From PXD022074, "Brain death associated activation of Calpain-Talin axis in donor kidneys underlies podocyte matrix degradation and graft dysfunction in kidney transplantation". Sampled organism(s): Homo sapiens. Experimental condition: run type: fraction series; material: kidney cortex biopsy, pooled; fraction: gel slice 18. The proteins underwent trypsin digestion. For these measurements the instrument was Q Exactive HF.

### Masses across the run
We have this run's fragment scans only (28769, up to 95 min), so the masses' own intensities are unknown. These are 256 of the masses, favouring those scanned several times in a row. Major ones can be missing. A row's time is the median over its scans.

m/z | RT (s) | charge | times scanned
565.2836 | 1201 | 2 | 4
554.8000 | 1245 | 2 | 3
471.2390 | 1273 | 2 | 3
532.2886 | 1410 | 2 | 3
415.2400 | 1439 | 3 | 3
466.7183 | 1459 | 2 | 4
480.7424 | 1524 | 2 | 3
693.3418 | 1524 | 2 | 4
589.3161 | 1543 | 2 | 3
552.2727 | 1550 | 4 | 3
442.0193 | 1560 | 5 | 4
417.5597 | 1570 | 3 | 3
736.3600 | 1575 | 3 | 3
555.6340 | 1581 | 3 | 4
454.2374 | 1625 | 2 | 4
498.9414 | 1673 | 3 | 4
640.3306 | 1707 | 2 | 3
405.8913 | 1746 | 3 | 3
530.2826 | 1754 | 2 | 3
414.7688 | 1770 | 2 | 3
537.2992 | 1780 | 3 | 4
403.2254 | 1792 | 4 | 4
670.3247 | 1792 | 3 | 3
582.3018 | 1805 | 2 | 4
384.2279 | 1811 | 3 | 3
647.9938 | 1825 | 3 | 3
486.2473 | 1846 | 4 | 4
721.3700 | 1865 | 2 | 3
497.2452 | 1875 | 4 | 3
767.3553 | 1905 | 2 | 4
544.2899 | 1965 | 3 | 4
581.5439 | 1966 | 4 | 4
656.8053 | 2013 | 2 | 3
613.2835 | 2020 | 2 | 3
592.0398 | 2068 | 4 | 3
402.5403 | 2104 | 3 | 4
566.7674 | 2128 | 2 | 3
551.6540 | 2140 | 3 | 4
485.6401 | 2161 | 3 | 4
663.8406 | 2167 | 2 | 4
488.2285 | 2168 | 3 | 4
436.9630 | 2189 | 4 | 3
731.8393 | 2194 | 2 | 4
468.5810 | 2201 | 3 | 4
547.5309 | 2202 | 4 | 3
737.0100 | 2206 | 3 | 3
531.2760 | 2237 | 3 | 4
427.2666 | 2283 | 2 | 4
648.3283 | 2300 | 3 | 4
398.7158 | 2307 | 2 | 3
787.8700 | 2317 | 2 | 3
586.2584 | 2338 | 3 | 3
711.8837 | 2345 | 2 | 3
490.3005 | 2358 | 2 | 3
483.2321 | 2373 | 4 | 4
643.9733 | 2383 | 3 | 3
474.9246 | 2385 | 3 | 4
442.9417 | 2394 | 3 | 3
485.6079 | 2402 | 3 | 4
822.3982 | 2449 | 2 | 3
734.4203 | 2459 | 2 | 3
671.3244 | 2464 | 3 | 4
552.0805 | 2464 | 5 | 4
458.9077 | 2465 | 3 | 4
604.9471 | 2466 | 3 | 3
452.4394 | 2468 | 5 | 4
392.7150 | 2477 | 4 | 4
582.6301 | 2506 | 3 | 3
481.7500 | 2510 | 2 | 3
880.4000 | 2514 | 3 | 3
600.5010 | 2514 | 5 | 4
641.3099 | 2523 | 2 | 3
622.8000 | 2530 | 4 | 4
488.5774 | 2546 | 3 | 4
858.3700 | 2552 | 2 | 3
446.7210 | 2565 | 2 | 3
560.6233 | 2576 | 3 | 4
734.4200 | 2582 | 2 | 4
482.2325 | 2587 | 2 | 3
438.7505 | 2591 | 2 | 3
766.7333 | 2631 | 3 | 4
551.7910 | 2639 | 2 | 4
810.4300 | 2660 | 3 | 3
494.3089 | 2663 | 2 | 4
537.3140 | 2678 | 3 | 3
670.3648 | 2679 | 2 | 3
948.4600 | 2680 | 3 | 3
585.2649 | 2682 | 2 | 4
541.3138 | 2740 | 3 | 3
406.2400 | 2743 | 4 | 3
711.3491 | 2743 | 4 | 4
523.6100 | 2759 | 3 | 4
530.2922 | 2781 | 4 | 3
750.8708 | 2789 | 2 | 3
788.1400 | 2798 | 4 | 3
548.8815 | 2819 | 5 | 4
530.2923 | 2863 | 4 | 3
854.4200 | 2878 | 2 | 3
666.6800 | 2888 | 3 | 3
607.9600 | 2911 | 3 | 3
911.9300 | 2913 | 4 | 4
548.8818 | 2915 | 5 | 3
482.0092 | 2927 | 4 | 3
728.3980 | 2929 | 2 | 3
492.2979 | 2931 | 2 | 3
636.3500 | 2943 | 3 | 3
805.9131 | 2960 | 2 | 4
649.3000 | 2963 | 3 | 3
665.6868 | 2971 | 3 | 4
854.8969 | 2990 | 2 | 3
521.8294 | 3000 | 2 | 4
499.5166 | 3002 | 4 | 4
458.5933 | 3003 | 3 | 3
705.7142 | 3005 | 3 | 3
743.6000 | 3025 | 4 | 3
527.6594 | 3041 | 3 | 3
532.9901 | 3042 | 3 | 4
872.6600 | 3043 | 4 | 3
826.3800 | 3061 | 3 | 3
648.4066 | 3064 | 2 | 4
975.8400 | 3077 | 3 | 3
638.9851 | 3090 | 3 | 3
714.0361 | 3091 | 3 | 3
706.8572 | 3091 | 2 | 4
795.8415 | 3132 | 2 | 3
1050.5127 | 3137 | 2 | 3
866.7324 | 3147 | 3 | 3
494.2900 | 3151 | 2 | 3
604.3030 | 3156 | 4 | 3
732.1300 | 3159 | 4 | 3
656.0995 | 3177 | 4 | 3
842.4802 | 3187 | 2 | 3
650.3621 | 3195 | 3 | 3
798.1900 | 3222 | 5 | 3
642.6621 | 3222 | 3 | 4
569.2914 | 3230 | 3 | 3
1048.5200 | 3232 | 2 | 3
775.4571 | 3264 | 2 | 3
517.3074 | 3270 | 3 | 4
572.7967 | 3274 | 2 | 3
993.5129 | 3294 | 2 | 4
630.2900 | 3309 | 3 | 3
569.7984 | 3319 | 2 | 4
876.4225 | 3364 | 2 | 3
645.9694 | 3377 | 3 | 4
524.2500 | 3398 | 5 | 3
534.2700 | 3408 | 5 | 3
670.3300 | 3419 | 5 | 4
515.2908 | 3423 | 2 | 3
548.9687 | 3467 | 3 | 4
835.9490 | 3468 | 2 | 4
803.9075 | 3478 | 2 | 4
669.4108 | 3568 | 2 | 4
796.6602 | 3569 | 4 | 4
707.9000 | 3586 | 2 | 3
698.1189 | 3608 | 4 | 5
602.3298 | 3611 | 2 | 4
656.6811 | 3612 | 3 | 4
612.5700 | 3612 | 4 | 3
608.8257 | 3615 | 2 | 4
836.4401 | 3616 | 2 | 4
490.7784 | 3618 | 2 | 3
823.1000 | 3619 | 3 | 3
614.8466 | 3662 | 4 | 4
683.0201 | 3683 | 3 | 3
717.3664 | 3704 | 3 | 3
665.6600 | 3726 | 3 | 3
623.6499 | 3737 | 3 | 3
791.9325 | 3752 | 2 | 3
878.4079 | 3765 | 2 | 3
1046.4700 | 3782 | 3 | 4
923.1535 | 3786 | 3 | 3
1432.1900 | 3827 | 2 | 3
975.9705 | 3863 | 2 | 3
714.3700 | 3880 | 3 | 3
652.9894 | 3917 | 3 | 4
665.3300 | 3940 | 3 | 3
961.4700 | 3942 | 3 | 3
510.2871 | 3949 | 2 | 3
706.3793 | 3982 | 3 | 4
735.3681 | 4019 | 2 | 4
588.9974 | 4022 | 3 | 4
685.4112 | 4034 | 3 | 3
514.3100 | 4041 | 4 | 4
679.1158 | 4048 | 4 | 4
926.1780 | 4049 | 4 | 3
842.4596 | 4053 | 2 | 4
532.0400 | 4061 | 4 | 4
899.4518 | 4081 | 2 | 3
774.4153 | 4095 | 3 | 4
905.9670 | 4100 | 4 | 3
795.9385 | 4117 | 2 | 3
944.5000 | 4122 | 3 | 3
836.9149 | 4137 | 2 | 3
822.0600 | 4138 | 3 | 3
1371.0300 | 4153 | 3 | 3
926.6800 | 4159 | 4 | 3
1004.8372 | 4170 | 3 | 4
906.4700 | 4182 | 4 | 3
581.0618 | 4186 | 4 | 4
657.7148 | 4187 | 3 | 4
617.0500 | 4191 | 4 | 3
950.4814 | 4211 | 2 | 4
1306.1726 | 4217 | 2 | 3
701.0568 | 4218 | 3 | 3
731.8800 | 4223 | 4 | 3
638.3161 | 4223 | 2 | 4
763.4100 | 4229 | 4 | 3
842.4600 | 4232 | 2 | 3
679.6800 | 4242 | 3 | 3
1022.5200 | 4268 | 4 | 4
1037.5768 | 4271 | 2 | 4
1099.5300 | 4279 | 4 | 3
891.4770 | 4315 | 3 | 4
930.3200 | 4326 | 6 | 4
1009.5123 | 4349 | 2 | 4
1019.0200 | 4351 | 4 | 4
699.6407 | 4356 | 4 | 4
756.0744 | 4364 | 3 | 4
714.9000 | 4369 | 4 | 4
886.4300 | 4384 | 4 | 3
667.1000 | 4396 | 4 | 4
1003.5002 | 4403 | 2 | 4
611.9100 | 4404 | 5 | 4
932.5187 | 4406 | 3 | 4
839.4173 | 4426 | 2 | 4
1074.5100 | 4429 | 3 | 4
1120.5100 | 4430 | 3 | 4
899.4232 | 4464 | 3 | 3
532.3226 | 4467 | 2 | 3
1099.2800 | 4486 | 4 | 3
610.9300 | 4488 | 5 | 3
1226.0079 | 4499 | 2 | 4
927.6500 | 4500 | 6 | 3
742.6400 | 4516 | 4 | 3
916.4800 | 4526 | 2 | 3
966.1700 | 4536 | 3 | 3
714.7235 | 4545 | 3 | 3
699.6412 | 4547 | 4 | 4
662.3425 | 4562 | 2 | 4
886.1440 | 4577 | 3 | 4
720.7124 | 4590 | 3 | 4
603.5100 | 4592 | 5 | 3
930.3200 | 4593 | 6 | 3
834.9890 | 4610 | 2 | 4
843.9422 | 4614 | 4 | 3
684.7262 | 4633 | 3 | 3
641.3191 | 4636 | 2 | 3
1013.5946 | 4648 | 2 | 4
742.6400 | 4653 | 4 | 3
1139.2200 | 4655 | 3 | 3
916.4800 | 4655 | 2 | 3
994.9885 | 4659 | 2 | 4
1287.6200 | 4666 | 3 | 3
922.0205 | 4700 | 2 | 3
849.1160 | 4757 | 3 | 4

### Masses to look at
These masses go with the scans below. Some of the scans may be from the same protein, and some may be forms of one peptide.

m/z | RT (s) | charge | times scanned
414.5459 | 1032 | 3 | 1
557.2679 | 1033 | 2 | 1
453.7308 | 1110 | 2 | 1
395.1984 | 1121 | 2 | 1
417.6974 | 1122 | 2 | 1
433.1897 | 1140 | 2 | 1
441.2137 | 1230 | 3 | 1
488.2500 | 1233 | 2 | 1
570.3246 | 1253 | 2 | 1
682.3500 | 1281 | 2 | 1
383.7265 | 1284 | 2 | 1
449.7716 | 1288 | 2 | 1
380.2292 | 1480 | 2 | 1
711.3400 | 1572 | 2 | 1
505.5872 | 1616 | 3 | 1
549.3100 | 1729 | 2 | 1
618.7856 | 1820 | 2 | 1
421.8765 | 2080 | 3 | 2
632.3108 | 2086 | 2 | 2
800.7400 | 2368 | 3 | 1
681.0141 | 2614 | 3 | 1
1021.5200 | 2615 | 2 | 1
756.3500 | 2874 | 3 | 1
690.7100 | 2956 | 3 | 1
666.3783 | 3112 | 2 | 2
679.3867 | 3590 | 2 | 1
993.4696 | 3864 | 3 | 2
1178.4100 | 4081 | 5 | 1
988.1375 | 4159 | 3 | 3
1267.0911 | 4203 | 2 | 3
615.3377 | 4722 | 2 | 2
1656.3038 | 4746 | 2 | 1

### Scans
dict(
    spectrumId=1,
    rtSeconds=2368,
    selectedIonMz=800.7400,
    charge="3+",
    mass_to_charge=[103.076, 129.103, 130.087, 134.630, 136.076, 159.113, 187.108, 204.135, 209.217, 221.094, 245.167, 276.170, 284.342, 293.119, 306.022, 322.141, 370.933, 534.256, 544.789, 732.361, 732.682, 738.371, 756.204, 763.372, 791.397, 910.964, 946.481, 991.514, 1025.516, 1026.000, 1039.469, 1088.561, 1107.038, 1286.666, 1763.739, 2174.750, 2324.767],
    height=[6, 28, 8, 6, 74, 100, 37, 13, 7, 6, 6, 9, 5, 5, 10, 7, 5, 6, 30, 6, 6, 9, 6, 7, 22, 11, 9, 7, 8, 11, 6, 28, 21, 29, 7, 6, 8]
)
Call: SVYGTAEFKEPTPSLTASRGDGK as its M+2 isotope - 90%
Peak labels:
129.103	y1-H2O
130.087	y1-NH3
136.076	Imm-Y
159.113	a2
187.108	b2
204.135	y2
276.170	FK internal
322.141	YGT internal
534.256	EFKE internal
544.789	y11^2+
791.397	y8
991.514	y10
1088.561	y11
1286.666	y13

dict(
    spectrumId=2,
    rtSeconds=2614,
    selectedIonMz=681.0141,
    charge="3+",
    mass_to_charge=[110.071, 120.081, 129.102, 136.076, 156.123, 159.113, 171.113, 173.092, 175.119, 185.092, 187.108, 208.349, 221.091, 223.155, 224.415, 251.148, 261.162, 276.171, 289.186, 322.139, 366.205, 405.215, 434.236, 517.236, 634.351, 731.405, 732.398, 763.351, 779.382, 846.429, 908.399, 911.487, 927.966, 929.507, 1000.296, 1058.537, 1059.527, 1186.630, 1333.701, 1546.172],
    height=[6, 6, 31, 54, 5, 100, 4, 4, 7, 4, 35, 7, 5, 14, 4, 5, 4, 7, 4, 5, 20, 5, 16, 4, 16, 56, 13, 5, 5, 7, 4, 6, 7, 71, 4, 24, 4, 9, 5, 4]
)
Call: SVYGTAEFKEPTPSLTASR - 99%
Peak labels:
120.081	Imm-F
136.076	Imm-Y
159.113	a2
173.092	TA internal
175.119	y1
185.092	PS internal
187.108	b2
221.091	YG internal
276.171	FK internal
322.139	YGT internal
366.205	y7^2+
405.215	EFK internal
434.236	y4
634.351	y6
731.405	y7
846.429	y16^2+
911.487	y9-H2O
927.966	y17^2+
929.507	y9
1058.537	y10
1186.630	y11
1333.701	y12

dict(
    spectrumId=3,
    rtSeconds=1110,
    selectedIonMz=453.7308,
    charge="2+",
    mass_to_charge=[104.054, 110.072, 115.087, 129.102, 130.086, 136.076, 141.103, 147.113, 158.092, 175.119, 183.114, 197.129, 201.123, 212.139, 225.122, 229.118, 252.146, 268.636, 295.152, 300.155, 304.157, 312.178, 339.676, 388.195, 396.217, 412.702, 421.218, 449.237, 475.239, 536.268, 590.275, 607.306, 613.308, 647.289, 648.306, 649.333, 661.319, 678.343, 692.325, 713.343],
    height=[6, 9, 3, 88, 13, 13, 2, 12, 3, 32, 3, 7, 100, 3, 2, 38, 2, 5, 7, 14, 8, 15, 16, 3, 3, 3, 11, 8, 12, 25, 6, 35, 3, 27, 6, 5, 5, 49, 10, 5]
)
Call: DLAASHHR - 99%
Peak labels:
110.072	Imm-H
158.092	y1-NH3
175.119	y1
201.123	a2
229.118	b2
268.636	y4^2+
295.152	y2-NH3
300.155	b3
304.157	y5^2+
312.178	y2
339.676	y6^2+
396.217	y7^2+
449.237	y3
536.268	y4
590.275	y5-NH3
607.306	y5
661.319	y6-NH3
678.343	y6

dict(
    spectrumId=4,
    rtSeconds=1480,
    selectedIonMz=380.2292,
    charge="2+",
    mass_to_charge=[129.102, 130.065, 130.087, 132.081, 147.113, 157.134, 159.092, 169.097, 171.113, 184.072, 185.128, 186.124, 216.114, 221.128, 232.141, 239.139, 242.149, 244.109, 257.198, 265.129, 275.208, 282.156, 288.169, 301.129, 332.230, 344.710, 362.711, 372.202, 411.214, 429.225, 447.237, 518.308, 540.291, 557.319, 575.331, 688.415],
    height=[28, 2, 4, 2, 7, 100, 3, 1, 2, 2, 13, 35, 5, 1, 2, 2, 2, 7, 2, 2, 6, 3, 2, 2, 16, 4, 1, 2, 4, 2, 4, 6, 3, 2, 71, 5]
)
Call: AIGWGKK - 99%
Peak labels:
129.102	y1-H2O
130.087	y1-NH3
147.113	y1
157.134	a2
159.092	Imm-W
171.113	IG internal
185.128	b2
186.124	GK internal
216.114	GW-CO internal
242.149	b3
244.109	GW internal
257.198	y2-H2O
275.208	y2
288.169	y5^2+
301.129	GWG internal
332.230	y3
344.710	y6^2+
372.202	WGK internal
429.225	GWGK internal
518.308	y4
575.331	y5
688.415	y6

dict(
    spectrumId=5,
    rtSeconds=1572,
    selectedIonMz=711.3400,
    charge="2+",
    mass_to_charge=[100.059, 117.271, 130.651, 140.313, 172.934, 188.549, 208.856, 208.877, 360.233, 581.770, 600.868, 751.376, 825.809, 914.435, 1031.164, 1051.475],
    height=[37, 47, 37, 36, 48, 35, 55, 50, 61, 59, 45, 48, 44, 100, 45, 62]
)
Call: IEQHYFEDRGK - 90%
Peak labels:
360.233	y3
581.770	y9-NH3^2+
751.376	y6
914.435	y7
1051.475	y8

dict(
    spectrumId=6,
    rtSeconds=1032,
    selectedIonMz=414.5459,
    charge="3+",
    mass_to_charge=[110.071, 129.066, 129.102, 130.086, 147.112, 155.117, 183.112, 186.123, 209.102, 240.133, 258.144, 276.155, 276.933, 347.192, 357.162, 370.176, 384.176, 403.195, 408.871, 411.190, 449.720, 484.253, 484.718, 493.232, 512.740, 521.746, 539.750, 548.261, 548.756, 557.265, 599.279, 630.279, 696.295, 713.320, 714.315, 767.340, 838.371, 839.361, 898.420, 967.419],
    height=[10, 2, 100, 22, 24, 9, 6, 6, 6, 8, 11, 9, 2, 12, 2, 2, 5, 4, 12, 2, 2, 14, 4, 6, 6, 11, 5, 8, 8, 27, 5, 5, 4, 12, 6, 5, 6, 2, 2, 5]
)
Call: KAGSGKNDHAEK - 99%
Peak labels:
110.071	Imm-H
129.066	AG internal
129.102	y1-H2O
130.086	y1-NH3
147.112	y1
183.112	b2-NH3
186.123	GK internal
209.102	HA internal
240.133	b3-NH3
258.144	y2-H2O
276.155	y2
347.192	y3
357.162	y6^2+
408.871	precursor-NH3^3+
449.720	y8^2+
484.253	y4
484.718	y9-NH3^2+
493.232	y9^2+
512.740	y10-H2O^2+
521.746	y10^2+
539.750	b11-NH3^2+
548.261	b11^2+
548.756	y11-NH3^2+
557.265	y11^2+
599.279	y5
696.295	y6-NH3
713.320	y6
898.420	y8

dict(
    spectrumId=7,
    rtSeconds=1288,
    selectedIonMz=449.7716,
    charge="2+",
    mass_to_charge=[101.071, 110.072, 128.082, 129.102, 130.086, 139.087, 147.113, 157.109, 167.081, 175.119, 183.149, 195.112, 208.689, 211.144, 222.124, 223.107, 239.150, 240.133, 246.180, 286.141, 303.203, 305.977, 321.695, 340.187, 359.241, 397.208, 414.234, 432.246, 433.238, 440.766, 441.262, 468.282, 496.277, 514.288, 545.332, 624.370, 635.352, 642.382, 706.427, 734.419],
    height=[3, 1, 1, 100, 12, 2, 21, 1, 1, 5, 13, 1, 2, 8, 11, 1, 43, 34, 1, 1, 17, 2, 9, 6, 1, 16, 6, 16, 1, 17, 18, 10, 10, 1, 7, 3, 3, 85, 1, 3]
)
Call: QKPIEGVK - 99%
Peak labels:
101.071	a1
129.102	y1-H2O
130.086	y1-NH3
147.113	y1
183.149	PI-CO internal
211.144	PI internal
239.150	b2-H2O
240.133	b2-NH3
246.180	y2
286.141	EGV internal
303.203	y3
321.695	y6^2+
340.187	PIE internal
397.208	PIEG internal
414.234	y4-H2O
432.246	y4
440.766	precursor-H2O^2+
441.262	precursor-NH3^2+
468.282	KPIE internal
496.277	PIEGV internal
545.332	y5
624.370	y6-H2O
635.352	b6-H2O
642.382	y6
734.419	b7-H2O

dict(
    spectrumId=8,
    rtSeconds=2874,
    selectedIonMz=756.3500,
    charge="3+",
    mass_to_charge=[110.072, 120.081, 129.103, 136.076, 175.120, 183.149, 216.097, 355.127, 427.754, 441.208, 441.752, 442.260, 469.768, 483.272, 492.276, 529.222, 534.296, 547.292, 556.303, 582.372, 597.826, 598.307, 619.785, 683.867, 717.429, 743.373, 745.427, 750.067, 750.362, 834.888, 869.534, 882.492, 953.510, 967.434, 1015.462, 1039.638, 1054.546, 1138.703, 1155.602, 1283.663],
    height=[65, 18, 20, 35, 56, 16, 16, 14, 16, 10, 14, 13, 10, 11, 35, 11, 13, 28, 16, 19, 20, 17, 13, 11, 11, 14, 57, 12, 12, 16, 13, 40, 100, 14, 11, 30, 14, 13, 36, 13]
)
Call: GYGHSRPPDRDFPADFFER as its M+1 isotope - 75%; alternatively other - 25%
Peak labels:
110.072	Imm-H
120.081	Imm-F
136.076	Imm-Y
175.120	y1
441.208	y7^2+
598.307	y4
619.785	b11^2+
834.888	b15^2+
967.434	b9

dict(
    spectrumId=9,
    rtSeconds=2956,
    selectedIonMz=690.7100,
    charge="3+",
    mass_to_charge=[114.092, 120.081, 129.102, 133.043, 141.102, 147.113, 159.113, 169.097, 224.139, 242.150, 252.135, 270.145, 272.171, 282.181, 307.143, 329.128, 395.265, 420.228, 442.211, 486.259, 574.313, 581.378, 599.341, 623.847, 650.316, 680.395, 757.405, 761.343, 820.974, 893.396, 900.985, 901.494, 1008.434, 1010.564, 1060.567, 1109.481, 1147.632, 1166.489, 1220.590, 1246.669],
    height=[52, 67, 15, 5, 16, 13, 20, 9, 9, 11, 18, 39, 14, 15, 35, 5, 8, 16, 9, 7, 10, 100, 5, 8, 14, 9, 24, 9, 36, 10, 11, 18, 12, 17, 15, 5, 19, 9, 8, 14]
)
Call: [+42.0106]-VQC[+57.0215]PALIVHGEKDPLVPR - 30%; alternatively other - 70%
Peak labels:
114.092	a1
133.043	Imm-C(cam)
141.102	PA-CO internal
169.097	PA internal
242.150	a2
252.135	b2-H2O
270.145	b2
272.171	y2
282.181	PAL internal
329.128	C[+57.0215]PA internal
395.265	PALI internal
442.211	C[+57.0215]PAL internal
574.313	y10^2+
581.378	y5
623.847	y11^2+
680.395	y12^2+
820.974	y15^2+
900.985	y16^2+
901.494	y16^2+ 13C
1010.564	y9
1060.567	b9
1147.632	y10
1246.669	y11

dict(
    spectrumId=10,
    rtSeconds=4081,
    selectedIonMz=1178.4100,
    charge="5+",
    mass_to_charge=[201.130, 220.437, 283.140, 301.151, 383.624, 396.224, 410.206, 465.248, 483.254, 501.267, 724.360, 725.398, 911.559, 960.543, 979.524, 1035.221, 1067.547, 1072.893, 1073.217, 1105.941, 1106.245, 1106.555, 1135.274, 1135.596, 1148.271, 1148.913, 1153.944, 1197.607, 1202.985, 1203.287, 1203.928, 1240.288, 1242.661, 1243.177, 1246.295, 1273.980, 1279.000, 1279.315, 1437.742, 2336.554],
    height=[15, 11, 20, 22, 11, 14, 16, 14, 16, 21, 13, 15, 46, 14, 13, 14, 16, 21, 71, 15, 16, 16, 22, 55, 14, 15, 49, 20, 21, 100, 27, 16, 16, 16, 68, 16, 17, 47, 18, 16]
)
Call: unknown

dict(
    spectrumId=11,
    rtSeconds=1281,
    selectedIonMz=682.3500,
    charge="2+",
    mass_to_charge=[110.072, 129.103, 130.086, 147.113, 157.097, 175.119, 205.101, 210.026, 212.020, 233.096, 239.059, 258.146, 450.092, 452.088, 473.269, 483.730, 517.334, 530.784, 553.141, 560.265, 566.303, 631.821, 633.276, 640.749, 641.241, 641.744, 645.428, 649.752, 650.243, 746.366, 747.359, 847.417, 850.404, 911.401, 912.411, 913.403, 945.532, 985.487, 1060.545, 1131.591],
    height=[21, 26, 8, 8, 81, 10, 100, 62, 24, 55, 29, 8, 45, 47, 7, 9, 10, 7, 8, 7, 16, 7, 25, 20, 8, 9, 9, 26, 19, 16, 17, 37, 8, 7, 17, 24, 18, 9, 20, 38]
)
Call: TMADGNEKKLEK - 99%
Peak labels:
129.103	y1-H2O
130.086	y1-NH3
147.113	y1
205.101	a2
233.096	b2
258.146	y2-H2O
473.269	y8^2+
517.334	y4
530.784	y9^2+
566.303	y10^2+
631.821	y11^2+
645.428	y5
945.532	y8
1060.545	y9
1131.591	y10

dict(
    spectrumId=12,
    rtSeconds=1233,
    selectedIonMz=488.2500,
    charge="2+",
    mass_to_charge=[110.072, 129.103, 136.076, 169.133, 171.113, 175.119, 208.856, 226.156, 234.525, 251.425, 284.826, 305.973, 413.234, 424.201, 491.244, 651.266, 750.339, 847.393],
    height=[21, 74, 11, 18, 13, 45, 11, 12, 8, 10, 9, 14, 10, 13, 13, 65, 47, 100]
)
Call: KPVC[+57.0215]GVC[+57.0215]R - 90%
Peak labels:
175.119	y1
226.156	b2
424.201	y7^2+
491.244	y4
651.266	y5
750.339	y6
847.393	y7

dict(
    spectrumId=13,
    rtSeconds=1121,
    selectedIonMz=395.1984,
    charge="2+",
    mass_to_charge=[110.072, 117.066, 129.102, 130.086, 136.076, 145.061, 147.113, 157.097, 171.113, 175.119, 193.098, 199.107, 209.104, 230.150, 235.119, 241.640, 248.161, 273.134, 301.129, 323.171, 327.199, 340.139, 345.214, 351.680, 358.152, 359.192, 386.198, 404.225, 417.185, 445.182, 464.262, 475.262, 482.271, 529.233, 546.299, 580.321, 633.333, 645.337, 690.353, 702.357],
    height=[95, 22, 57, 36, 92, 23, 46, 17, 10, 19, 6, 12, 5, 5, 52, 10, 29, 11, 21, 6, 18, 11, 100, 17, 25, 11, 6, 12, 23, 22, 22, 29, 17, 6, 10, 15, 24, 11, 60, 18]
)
Call: SGYHPTK - 99%
Peak labels:
110.072	Imm-H
117.066	a2
129.102	y1-H2O
130.086	y1-NH3
136.076	Imm-Y
145.061	b2
147.113	y1
171.113	PT-CO internal
199.107	PT internal
230.150	y2-H2O
235.119	HP internal
241.640	y4^2+
248.161	y2
273.134	YH-CO internal
301.129	YH internal
323.171	y5^2+
327.199	y3-H2O
345.214	y3
351.680	y6^2+
358.152	GYH internal
417.185	a4
445.182	b4
464.262	y4-H2O
482.271	y4
645.337	y5
702.357	y6
Probable second peptide in the scan: VGSAAQTR (2+), giving b2 157.097, y1 175.119, y3 404.225, y4 475.262, y5 546.299, y6 633.333, y7 690.353

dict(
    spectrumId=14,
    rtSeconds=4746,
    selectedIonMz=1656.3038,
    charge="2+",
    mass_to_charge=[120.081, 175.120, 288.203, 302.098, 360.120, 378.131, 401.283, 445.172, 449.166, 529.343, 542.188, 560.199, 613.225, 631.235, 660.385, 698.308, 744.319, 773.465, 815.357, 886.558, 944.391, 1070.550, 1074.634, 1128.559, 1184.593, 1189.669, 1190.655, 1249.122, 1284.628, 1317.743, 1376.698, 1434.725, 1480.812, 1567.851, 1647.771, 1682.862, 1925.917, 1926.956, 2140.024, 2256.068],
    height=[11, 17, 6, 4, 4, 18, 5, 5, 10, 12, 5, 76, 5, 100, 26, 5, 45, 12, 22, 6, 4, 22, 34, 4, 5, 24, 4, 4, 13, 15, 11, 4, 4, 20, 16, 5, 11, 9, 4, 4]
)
Call: [-17.0265]-QAFDDAIAELDTLNEDSYKDSTLIMQLLR - 99%
Peak labels:
120.081	Imm-F
175.120	y1
288.203	y2
302.098	DDA internal
378.131	FDD internal
401.283	y3
445.172	b4
449.166	AFDD internal
529.343	y4
542.188	b5-H2O
560.199	b5
613.225	b6-H2O
631.235	b6
660.385	y5
744.319	b7
773.465	y6
815.357	b8
886.558	y7
944.391	b9
1070.550	y18^2+
1074.634	y9
1184.593	y20^2+
1189.669	y10
1249.122	y21^2+
1284.628	y22^2+
1317.743	y11
1376.698	y24^2+
1480.812	y12
1567.851	y13
1647.771	precursor-NH3^2+
1682.862	y14

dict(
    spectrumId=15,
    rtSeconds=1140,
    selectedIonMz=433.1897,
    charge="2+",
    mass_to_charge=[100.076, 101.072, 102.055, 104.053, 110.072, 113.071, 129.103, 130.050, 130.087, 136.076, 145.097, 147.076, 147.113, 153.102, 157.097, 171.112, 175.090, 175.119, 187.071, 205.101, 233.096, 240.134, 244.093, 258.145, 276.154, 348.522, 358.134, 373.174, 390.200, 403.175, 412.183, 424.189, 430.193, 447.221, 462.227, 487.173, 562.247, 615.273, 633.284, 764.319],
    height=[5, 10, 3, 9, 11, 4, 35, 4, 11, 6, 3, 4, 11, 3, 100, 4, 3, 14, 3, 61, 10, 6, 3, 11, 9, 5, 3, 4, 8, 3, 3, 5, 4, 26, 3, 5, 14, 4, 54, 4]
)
Compared with scan 11, this peptide measures about 498.32 Da lighter. The peaks in common include scan 11's b2 and y1. Shifted by that mass: scan 11's y8 to 447.221 (y4 here), y10 to 633.284 (y6 here).
Call: TMADGNEK - 99%
Peak labels:
102.055	Imm-E
104.053	Imm-M
129.103	y1-H2O
130.087	y1-NH3
147.113	y1
187.071	AD internal
205.101	a2
233.096	b2
244.093	NE internal
258.145	y2-H2O
276.154	y2
358.134	ADGN internal
373.174	y3-NH3
390.200	y3
424.189	precursor-H2O^2+
430.193	y4-NH3
447.221	y4
562.247	y5
615.273	y6-H2O
633.284	y6
764.319	y7

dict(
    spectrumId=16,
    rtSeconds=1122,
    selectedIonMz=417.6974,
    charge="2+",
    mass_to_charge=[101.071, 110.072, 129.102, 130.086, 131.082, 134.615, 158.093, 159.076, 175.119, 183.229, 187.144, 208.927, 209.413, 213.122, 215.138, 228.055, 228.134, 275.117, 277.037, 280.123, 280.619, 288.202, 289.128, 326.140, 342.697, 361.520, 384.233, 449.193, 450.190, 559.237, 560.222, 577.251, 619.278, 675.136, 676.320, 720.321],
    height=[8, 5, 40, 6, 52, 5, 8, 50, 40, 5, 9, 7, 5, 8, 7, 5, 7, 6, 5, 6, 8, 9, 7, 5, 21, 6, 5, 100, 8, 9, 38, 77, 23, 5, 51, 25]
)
Call: SAVQGGC[+57.0215]R - 98%
Peak labels:
101.071	Imm-Q
131.082	a2
158.093	y1-NH3
159.076	b2
175.119	y1
228.134	VQ internal
280.619	y5-NH3^2+
289.128	y5^2+
449.193	y4
560.222	y5-NH3
577.251	y5
676.320	y6

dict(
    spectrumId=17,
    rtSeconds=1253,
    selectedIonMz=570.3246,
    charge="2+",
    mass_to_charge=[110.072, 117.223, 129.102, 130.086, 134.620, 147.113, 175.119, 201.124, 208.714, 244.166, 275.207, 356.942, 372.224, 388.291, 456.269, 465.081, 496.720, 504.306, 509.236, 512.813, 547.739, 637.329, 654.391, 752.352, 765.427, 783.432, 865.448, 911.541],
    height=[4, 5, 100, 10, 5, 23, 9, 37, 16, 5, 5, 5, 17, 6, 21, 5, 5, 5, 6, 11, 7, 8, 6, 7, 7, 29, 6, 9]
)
Call: DLKEEHLKK - 99%
Peak labels:
110.072	Imm-H
129.102	y1-H2O
130.086	y1-NH3
147.113	y1
201.124	a2
275.207	y2
388.291	y3
456.269	y7^2+
509.236	EEHL internal
512.813	y8^2+
654.391	y5
752.352	b6
765.427	y6-H2O
783.432	y6
865.448	b7
911.541	y7

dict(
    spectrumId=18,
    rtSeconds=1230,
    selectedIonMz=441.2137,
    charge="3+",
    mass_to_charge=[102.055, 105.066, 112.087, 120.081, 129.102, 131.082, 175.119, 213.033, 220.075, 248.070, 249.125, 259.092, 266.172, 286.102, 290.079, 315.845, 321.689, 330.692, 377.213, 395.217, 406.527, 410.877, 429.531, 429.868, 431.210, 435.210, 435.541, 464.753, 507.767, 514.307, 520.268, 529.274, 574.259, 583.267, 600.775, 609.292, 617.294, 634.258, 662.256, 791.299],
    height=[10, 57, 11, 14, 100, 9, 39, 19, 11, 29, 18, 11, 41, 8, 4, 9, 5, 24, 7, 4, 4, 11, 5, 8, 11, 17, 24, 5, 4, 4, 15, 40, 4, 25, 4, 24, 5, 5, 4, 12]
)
Call: SC[+57.0215]EREESLRR - 99%
Peak labels:
102.055	Imm-E
112.087	Imm-R-NH3
175.119	y1
220.075	a2
248.070	b2
259.092	EE internal
266.172	y4^2+
290.079	C[+57.0215]E internal
315.845	y7^3+
321.689	y5-H2O^2+
330.692	y5^2+
395.217	y6^2+
435.210	precursor-H2O^3+
435.541	precursor-NH3^3+
464.753	y7-NH3^2+
514.307	y4-NH3
529.274	y8-NH3^2+
574.259	b9^2+
609.292	y9-NH3^2+
634.258	a5
662.256	b5
791.299	b6

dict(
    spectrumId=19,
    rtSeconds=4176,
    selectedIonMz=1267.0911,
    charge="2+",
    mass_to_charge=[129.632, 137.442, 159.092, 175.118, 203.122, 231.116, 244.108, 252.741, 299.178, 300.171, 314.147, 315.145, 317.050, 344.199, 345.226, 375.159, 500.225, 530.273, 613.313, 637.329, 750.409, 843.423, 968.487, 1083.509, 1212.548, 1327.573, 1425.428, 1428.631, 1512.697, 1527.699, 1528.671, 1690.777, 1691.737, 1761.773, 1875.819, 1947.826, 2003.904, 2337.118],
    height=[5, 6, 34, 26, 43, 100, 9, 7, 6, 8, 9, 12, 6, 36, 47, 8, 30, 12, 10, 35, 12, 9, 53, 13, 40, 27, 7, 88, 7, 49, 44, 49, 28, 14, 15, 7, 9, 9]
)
Call: MVIWGANAYVTDEDSMIYEGIR - 99%
Peak labels:
159.092	Imm-W
175.118	y1
203.122	a2
231.116	b2
244.108	WG internal
300.171	IW internal
314.147	GANA internal
315.145	WGA internal
344.199	b3
345.226	y3
530.273	b4
637.329	y5
750.409	y6
843.423	b8
968.487	y8
1083.509	y9
1212.548	y10
1327.573	y11
1428.631	y12
1527.699	y13
1690.777	y14
1761.773	y15
1875.819	y16
2003.904	y18

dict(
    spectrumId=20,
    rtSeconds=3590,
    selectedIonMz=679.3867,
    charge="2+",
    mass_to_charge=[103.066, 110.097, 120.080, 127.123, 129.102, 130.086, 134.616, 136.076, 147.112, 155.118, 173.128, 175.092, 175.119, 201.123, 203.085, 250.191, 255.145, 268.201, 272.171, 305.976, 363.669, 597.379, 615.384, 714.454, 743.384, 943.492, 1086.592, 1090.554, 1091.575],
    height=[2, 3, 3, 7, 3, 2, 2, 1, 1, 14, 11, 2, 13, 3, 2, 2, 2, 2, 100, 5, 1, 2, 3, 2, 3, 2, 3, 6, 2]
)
Call: [+26.0157]-KLFTVVAWDPR - 85%; alternatively other - 15%
Peak labels:
120.080	Imm-F
127.123	a1
155.118	b1
173.128	TV-CO internal
175.119	y1
201.123	TV internal
250.191	b2-H2O
255.145	y2-NH3
268.201	b2
272.171	y2
597.379	b5-H2O
615.384	b5
714.454	b6
743.384	y6
943.492	y8
1086.592	b9
1090.554	y9

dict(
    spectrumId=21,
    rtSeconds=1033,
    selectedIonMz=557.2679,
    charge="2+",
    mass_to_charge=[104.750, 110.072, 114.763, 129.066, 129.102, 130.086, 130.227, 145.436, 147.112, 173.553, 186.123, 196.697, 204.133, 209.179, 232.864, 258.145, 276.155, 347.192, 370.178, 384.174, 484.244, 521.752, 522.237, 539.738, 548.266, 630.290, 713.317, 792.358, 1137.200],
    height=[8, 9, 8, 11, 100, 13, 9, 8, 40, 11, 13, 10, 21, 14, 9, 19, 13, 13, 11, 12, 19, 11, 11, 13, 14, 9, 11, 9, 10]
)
Relative to scan 6, the neutral mass is about 128.09 Da lighter. Shared peaks include that scan's y1, y2, y3, y6 and y10^2+.
Call: AGSGKNDHAEK - 99%
Peak labels:
110.072	Imm-H
129.066	b2
129.102	y1-H2O
130.086	y1-NH3
147.112	y1
186.123	GK internal
258.145	y2-H2O
276.155	y2
347.192	y3
384.174	b8^2+
521.752	y10^2+
548.266	precursor-H2O^2+
713.317	y6

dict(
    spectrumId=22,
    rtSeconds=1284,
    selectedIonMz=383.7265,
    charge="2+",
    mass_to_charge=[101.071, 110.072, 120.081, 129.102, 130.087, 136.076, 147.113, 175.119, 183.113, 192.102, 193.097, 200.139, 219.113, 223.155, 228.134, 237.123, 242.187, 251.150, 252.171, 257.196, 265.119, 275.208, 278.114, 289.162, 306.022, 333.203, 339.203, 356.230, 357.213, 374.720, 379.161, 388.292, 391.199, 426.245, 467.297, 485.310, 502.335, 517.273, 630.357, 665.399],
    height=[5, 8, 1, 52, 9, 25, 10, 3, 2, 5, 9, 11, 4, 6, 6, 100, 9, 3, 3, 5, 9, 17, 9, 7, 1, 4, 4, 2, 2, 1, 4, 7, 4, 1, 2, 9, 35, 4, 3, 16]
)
Call: no reliable match

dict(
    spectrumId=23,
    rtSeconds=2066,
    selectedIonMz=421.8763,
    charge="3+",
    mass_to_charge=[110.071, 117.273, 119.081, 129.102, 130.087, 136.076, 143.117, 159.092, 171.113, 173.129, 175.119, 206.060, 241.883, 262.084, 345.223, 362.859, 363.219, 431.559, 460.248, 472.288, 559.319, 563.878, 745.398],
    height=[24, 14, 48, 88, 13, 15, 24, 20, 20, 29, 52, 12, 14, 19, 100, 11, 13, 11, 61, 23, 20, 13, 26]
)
Call: TC[+57.0215]EKWVDGIR - 99%
Peak labels:
143.117	GI-CO internal
159.092	Imm-W
171.113	GI internal
175.119	y1
262.084	b2
345.223	y3
460.248	y4
559.319	y5
745.398	y6

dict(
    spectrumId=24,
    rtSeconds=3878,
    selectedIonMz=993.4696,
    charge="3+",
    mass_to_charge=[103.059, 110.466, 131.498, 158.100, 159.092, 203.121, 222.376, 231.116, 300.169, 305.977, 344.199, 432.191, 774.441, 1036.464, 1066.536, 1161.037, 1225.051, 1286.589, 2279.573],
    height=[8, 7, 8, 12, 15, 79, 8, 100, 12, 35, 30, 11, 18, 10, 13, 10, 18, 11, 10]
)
Call: MVIWGANAYVTDEDSM[+15.9949]IYEGIRDVSK - 60%; alternatively other - 40%
Peak labels:
159.092	Imm-W
203.121	a2
231.116	b2
300.169	IW internal
344.199	b3
774.441	y7
1066.536	y9
1161.037	y20^2+
1225.051	y22^2+

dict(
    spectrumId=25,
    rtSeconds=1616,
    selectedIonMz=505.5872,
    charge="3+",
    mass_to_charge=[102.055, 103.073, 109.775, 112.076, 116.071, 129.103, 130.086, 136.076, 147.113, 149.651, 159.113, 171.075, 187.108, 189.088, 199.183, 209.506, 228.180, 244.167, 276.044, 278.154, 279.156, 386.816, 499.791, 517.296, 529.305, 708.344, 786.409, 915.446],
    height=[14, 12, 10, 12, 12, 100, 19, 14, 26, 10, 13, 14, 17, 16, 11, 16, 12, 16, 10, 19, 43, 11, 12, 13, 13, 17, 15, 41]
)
Call: VSENGLEQEERKP - 99%
Peak labels:
102.055	Imm-E
116.071	y1
159.113	a2
187.108	b2
244.167	y2
529.305	y4
708.344	y12^2+
786.409	y6
915.446	y7

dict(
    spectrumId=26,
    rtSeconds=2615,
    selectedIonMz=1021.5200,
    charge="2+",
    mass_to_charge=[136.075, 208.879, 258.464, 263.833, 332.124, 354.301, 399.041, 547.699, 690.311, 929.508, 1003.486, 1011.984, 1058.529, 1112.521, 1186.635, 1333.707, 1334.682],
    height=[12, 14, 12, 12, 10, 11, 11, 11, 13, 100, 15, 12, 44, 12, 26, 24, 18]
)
Call: SVYGTAEFKEPTPSLTASR as its M+1 isotope - 60%; alternatively other - 40%
Peak labels:
136.075	Imm-Y
690.311	b7-H2O
929.508	y9
1112.521	b10
1186.635	y11
1333.707	y12

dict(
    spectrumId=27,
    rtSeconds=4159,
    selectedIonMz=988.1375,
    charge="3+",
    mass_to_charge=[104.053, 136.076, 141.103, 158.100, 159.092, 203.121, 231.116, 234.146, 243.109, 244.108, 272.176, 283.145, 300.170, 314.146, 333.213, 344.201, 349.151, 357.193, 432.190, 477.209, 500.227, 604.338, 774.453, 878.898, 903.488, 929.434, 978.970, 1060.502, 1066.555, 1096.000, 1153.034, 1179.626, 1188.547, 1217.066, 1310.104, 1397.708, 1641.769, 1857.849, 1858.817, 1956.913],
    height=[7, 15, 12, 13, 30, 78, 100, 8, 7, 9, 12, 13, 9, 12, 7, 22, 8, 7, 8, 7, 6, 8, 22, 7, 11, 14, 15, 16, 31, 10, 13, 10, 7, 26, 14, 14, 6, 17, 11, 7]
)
Compared with scan 19, the neutral mass is about 429.22 Da heavier. The peaks in common include scan 19's b2 and b3. Moved by the same mass: scan 19's y1 to 604.338 (y5 here), y3 to 774.453 (y7 here), y5 to 1066.555 (y9 here), y6 to 1179.626 (y10 here), y8 to 1397.708 (y12 here).
Call: MVIWGANAYVTDEDSMIYEGIRDVSK - 99%
Peak labels:
104.053	Imm-M
136.076	Imm-Y
159.092	Imm-W
203.121	a2
231.116	b2
234.146	y2
243.109	GAN internal
244.108	WG internal
272.176	IW-CO internal
300.170	IW internal
314.146	GANA internal
333.213	y3
344.201	b3
349.151	NAY internal
357.193	IWG internal
604.338	y5
774.453	y7
878.898	y15^2+
903.488	y8
929.434	y16^2+
978.970	y17^2+
1060.502	y18^2+
1066.555	y9
1096.000	y19^2+
1153.034	y20^2+
1179.626	y10
1188.547	y21^2+
1217.066	y22^2+
1310.104	y23^2+
1397.708	y12
1641.769	y14
1857.849	y16
1956.913	y17

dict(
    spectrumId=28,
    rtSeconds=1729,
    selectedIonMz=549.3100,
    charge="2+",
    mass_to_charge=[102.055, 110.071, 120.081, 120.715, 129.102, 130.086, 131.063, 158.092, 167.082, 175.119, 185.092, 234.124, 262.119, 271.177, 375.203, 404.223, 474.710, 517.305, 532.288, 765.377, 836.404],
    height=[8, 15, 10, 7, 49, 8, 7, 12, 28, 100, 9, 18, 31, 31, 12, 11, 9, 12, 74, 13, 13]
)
Call: unidentified

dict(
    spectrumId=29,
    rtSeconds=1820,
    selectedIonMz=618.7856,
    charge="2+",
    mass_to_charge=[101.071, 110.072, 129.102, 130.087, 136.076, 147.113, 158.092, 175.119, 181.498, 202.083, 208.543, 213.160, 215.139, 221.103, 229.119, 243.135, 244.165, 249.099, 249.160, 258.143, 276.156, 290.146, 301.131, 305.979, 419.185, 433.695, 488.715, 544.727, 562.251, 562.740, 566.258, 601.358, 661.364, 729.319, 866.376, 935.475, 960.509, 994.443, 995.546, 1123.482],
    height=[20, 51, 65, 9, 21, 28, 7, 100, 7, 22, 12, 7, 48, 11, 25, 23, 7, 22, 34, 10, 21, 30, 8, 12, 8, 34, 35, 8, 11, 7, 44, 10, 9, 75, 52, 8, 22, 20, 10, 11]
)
Against scan 5, this peptide measures about 185.11 Da lighter. Moved by the same mass: that scan's y3 to 175.119 (y1 here), y6 to 566.258 (y4 here), y7 to 729.319 (y5 here), y8 to 866.376 (y6 here).
Call: IEQHYFEDR - 99%
Peak labels:
101.071	Imm-Q
110.072	Imm-H
136.076	Imm-Y
158.092	y1-NH3
175.119	y1
215.139	a2
243.135	b2
290.146	y2
301.131	HY internal
419.185	y3
433.695	y6^2+
488.715	y7-H2O^2+
562.251	y8^2+
566.258	y4
729.319	y5
866.376	y6
994.443	y7
1123.482	y8

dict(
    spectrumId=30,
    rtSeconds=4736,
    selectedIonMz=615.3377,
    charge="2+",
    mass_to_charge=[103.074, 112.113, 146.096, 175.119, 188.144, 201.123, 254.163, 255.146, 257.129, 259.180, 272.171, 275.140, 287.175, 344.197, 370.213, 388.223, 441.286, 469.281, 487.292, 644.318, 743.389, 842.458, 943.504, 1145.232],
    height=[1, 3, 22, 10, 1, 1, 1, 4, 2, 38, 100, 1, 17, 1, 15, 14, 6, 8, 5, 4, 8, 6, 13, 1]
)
Compared with scan 20, the neutral mass is about 128.10 Da lighter. Recurring here: that scan's y1, y2, y6 and y8. Shifted by that mass: scan 20's b5 to 487.292 (b4 here).
Call: [+26.0157]-LFTVVAWDPR - 85%; alternatively other - 15%
Peak labels:
112.113	a1
175.119	y1
201.123	TV internal
254.163	y2-H2O
255.146	y2-NH3
259.180	a2
272.171	y2
287.175	b2
370.213	b3-H2O
388.223	b3
469.281	b4-H2O
487.292	b4
644.318	y5
743.389	y6
842.458	y7
943.504	y8

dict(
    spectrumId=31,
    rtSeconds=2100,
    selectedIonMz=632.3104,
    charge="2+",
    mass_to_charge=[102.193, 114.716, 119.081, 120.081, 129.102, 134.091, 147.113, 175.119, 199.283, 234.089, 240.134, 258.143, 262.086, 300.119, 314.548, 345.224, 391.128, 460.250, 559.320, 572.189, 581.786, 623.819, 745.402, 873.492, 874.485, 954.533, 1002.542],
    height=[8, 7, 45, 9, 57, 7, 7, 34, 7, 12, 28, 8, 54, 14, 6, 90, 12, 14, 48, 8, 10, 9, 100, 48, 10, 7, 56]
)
The same neutral mass as scan 23, in a different charge state. Recurring here: that scan's b2, y1, y3, y4, y5 and y6.
Call: TC[+57.0215]EKWVDGIR - 99%
Peak labels:
175.119	y1
234.089	a2
240.134	EK-H2O internal
258.143	EK internal
262.086	b2
345.224	y3
391.128	b3
460.250	y4
559.320	y5
581.786	y9^2+
745.402	y6
873.492	y7
1002.542	y8

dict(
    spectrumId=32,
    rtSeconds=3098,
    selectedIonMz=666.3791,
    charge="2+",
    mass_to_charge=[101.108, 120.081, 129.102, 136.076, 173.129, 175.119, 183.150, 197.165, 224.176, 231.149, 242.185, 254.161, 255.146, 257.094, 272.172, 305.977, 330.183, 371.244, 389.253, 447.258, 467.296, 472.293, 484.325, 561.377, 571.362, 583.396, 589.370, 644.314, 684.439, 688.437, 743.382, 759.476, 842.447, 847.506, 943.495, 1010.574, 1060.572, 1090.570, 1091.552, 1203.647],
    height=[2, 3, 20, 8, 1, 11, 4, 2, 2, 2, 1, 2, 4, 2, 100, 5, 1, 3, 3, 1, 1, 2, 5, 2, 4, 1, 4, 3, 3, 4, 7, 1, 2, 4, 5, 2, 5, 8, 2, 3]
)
Against scan 20, this peptide measures about 26.02 Da lighter. Recurring here: that scan's y1, y2, y6, y8 and y9. Shifted by that mass: scan 20's b2 to 242.185, b5 to 589.370, b6 to 688.437, b9 to 1060.572.
Call: KLFTVVAWDPR - 99%
Peak labels:
101.108	a1
120.081	Imm-F
175.119	y1
224.176	b2-H2O
242.185	b2
254.161	y2-H2O
255.146	y2-NH3
272.172	y2
371.244	b3-H2O
389.253	b3
447.258	FTVV internal
472.293	b4-H2O
561.377	a5
571.362	b5-H2O
589.370	b5
644.314	y5
688.437	b6
743.382	y6
759.476	b7
842.447	y7
943.495	y8
1060.572	b9
1090.570	y9
1203.647	y10

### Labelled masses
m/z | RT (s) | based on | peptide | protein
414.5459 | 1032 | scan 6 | KAGSGKNDHAEK | RANBP1
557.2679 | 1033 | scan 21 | AGSGKNDHAEK | RANBP1
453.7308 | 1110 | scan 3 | DLAASHHR | NMNAT3
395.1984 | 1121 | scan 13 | SGYHPTK | CFHR2
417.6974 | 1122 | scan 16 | SAVQGGC[+57.0215]R | MISP3
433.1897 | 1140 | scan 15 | TMADGNEK | YWHAH
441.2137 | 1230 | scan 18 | SC[+57.0215]EREESLRR | MISP3
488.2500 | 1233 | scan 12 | KPVC[+57.0215]GVC[+57.0215]R | RNF114
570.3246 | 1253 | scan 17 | DLKEEHLKK | CBR4
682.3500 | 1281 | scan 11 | TMADGNEKKLEK | YWHAH
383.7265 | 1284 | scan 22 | unknown | -
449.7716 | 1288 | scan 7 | QKPIEGVK | NUBPL
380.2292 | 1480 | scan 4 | AIGWGKK | MTX2
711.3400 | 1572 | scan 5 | IEQHYFEDRGK | MTX2
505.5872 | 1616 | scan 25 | VSENGLEQEERKP | MISP3
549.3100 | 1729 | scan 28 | unknown | -
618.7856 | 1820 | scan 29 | IEQHYFEDR | MTX2
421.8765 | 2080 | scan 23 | TC[+57.0215]EKWVDGIR | BPHL
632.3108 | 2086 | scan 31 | TC[+57.0215]EKWVDGIR | BPHL
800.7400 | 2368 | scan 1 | SVYGTAEFKEPTPSLTASRGDGK as its M+2 isotope | MISP3
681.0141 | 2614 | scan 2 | SVYGTAEFKEPTPSLTASR | MISP3
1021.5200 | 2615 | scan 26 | SVYGTAEFKEPTPSLTASR as its M+1 isotope (uncertain) | MISP3, if the peptide is right
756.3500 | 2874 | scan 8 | GYGHSRPPDRDFPADFFER as its M+1 isotope (uncertain) | BPHL, if the peptide is right
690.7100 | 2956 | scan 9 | [+42.0106]-VQC[+57.0215]PALIVHGEKDPLVPR (only a guess) | BPHL, if the peptide is right
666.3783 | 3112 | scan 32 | KLFTVVAWDPR | BPHL
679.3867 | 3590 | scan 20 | [+26.0157]-KLFTVVAWDPR | BPHL
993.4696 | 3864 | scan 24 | MVIWGANAYVTDEDSM[+15.9949]IYEGIRDVSK (uncertain) | BPHL, if the peptide is right
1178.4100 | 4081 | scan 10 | unknown | -
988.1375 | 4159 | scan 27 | MVIWGANAYVTDEDSMIYEGIRDVSK | BPHL
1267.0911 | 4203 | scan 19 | MVIWGANAYVTDEDSMIYEGIR | BPHL
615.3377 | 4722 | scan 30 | [+26.0157]-LFTVVAWDPR | BPHL
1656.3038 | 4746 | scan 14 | [-17.0265]-QAFDDAIAELDTLNEDSYKDSTLIMQLLR | YWHAH

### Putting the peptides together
- Scans 1, 2, 16, 18 and 25: 5 peptides of Uncharacterized protein MISP3 (MISP3, Q96FF7). These scans cover residues 12-21, 133-140, 174-196 and 207-219 of its 219 residues. Scan 26 may belong here too.
- Scans 4, 5 and 29: 3 peptides of Metaxin-2 (MTX2, O75431). These scans cover residues 171-177 and 249-259 of its 263 residues.
- Scans 6 and 21: 2 peptides of Ran-specific GTPase-activating protein (RANBP1, P43487). These scans cover residues 168-179 of its 201 residues.
- Scans 11, 14 and 15: 3 peptides of 14-3-3 protein eta (YWHAH, Q04917). These scans cover residues 70-81 and 199-227 of its 246 residues.
- Scans 19, 20, 23, 27, 30, 31 and 32: 5 peptides of Serine hydrolase BPHL (BPHL, Q86WA6). These scans cover residues 87-97, 159-184 and 205-214 of its 291 residues. Scans 8, 9 and 24 may belong here too.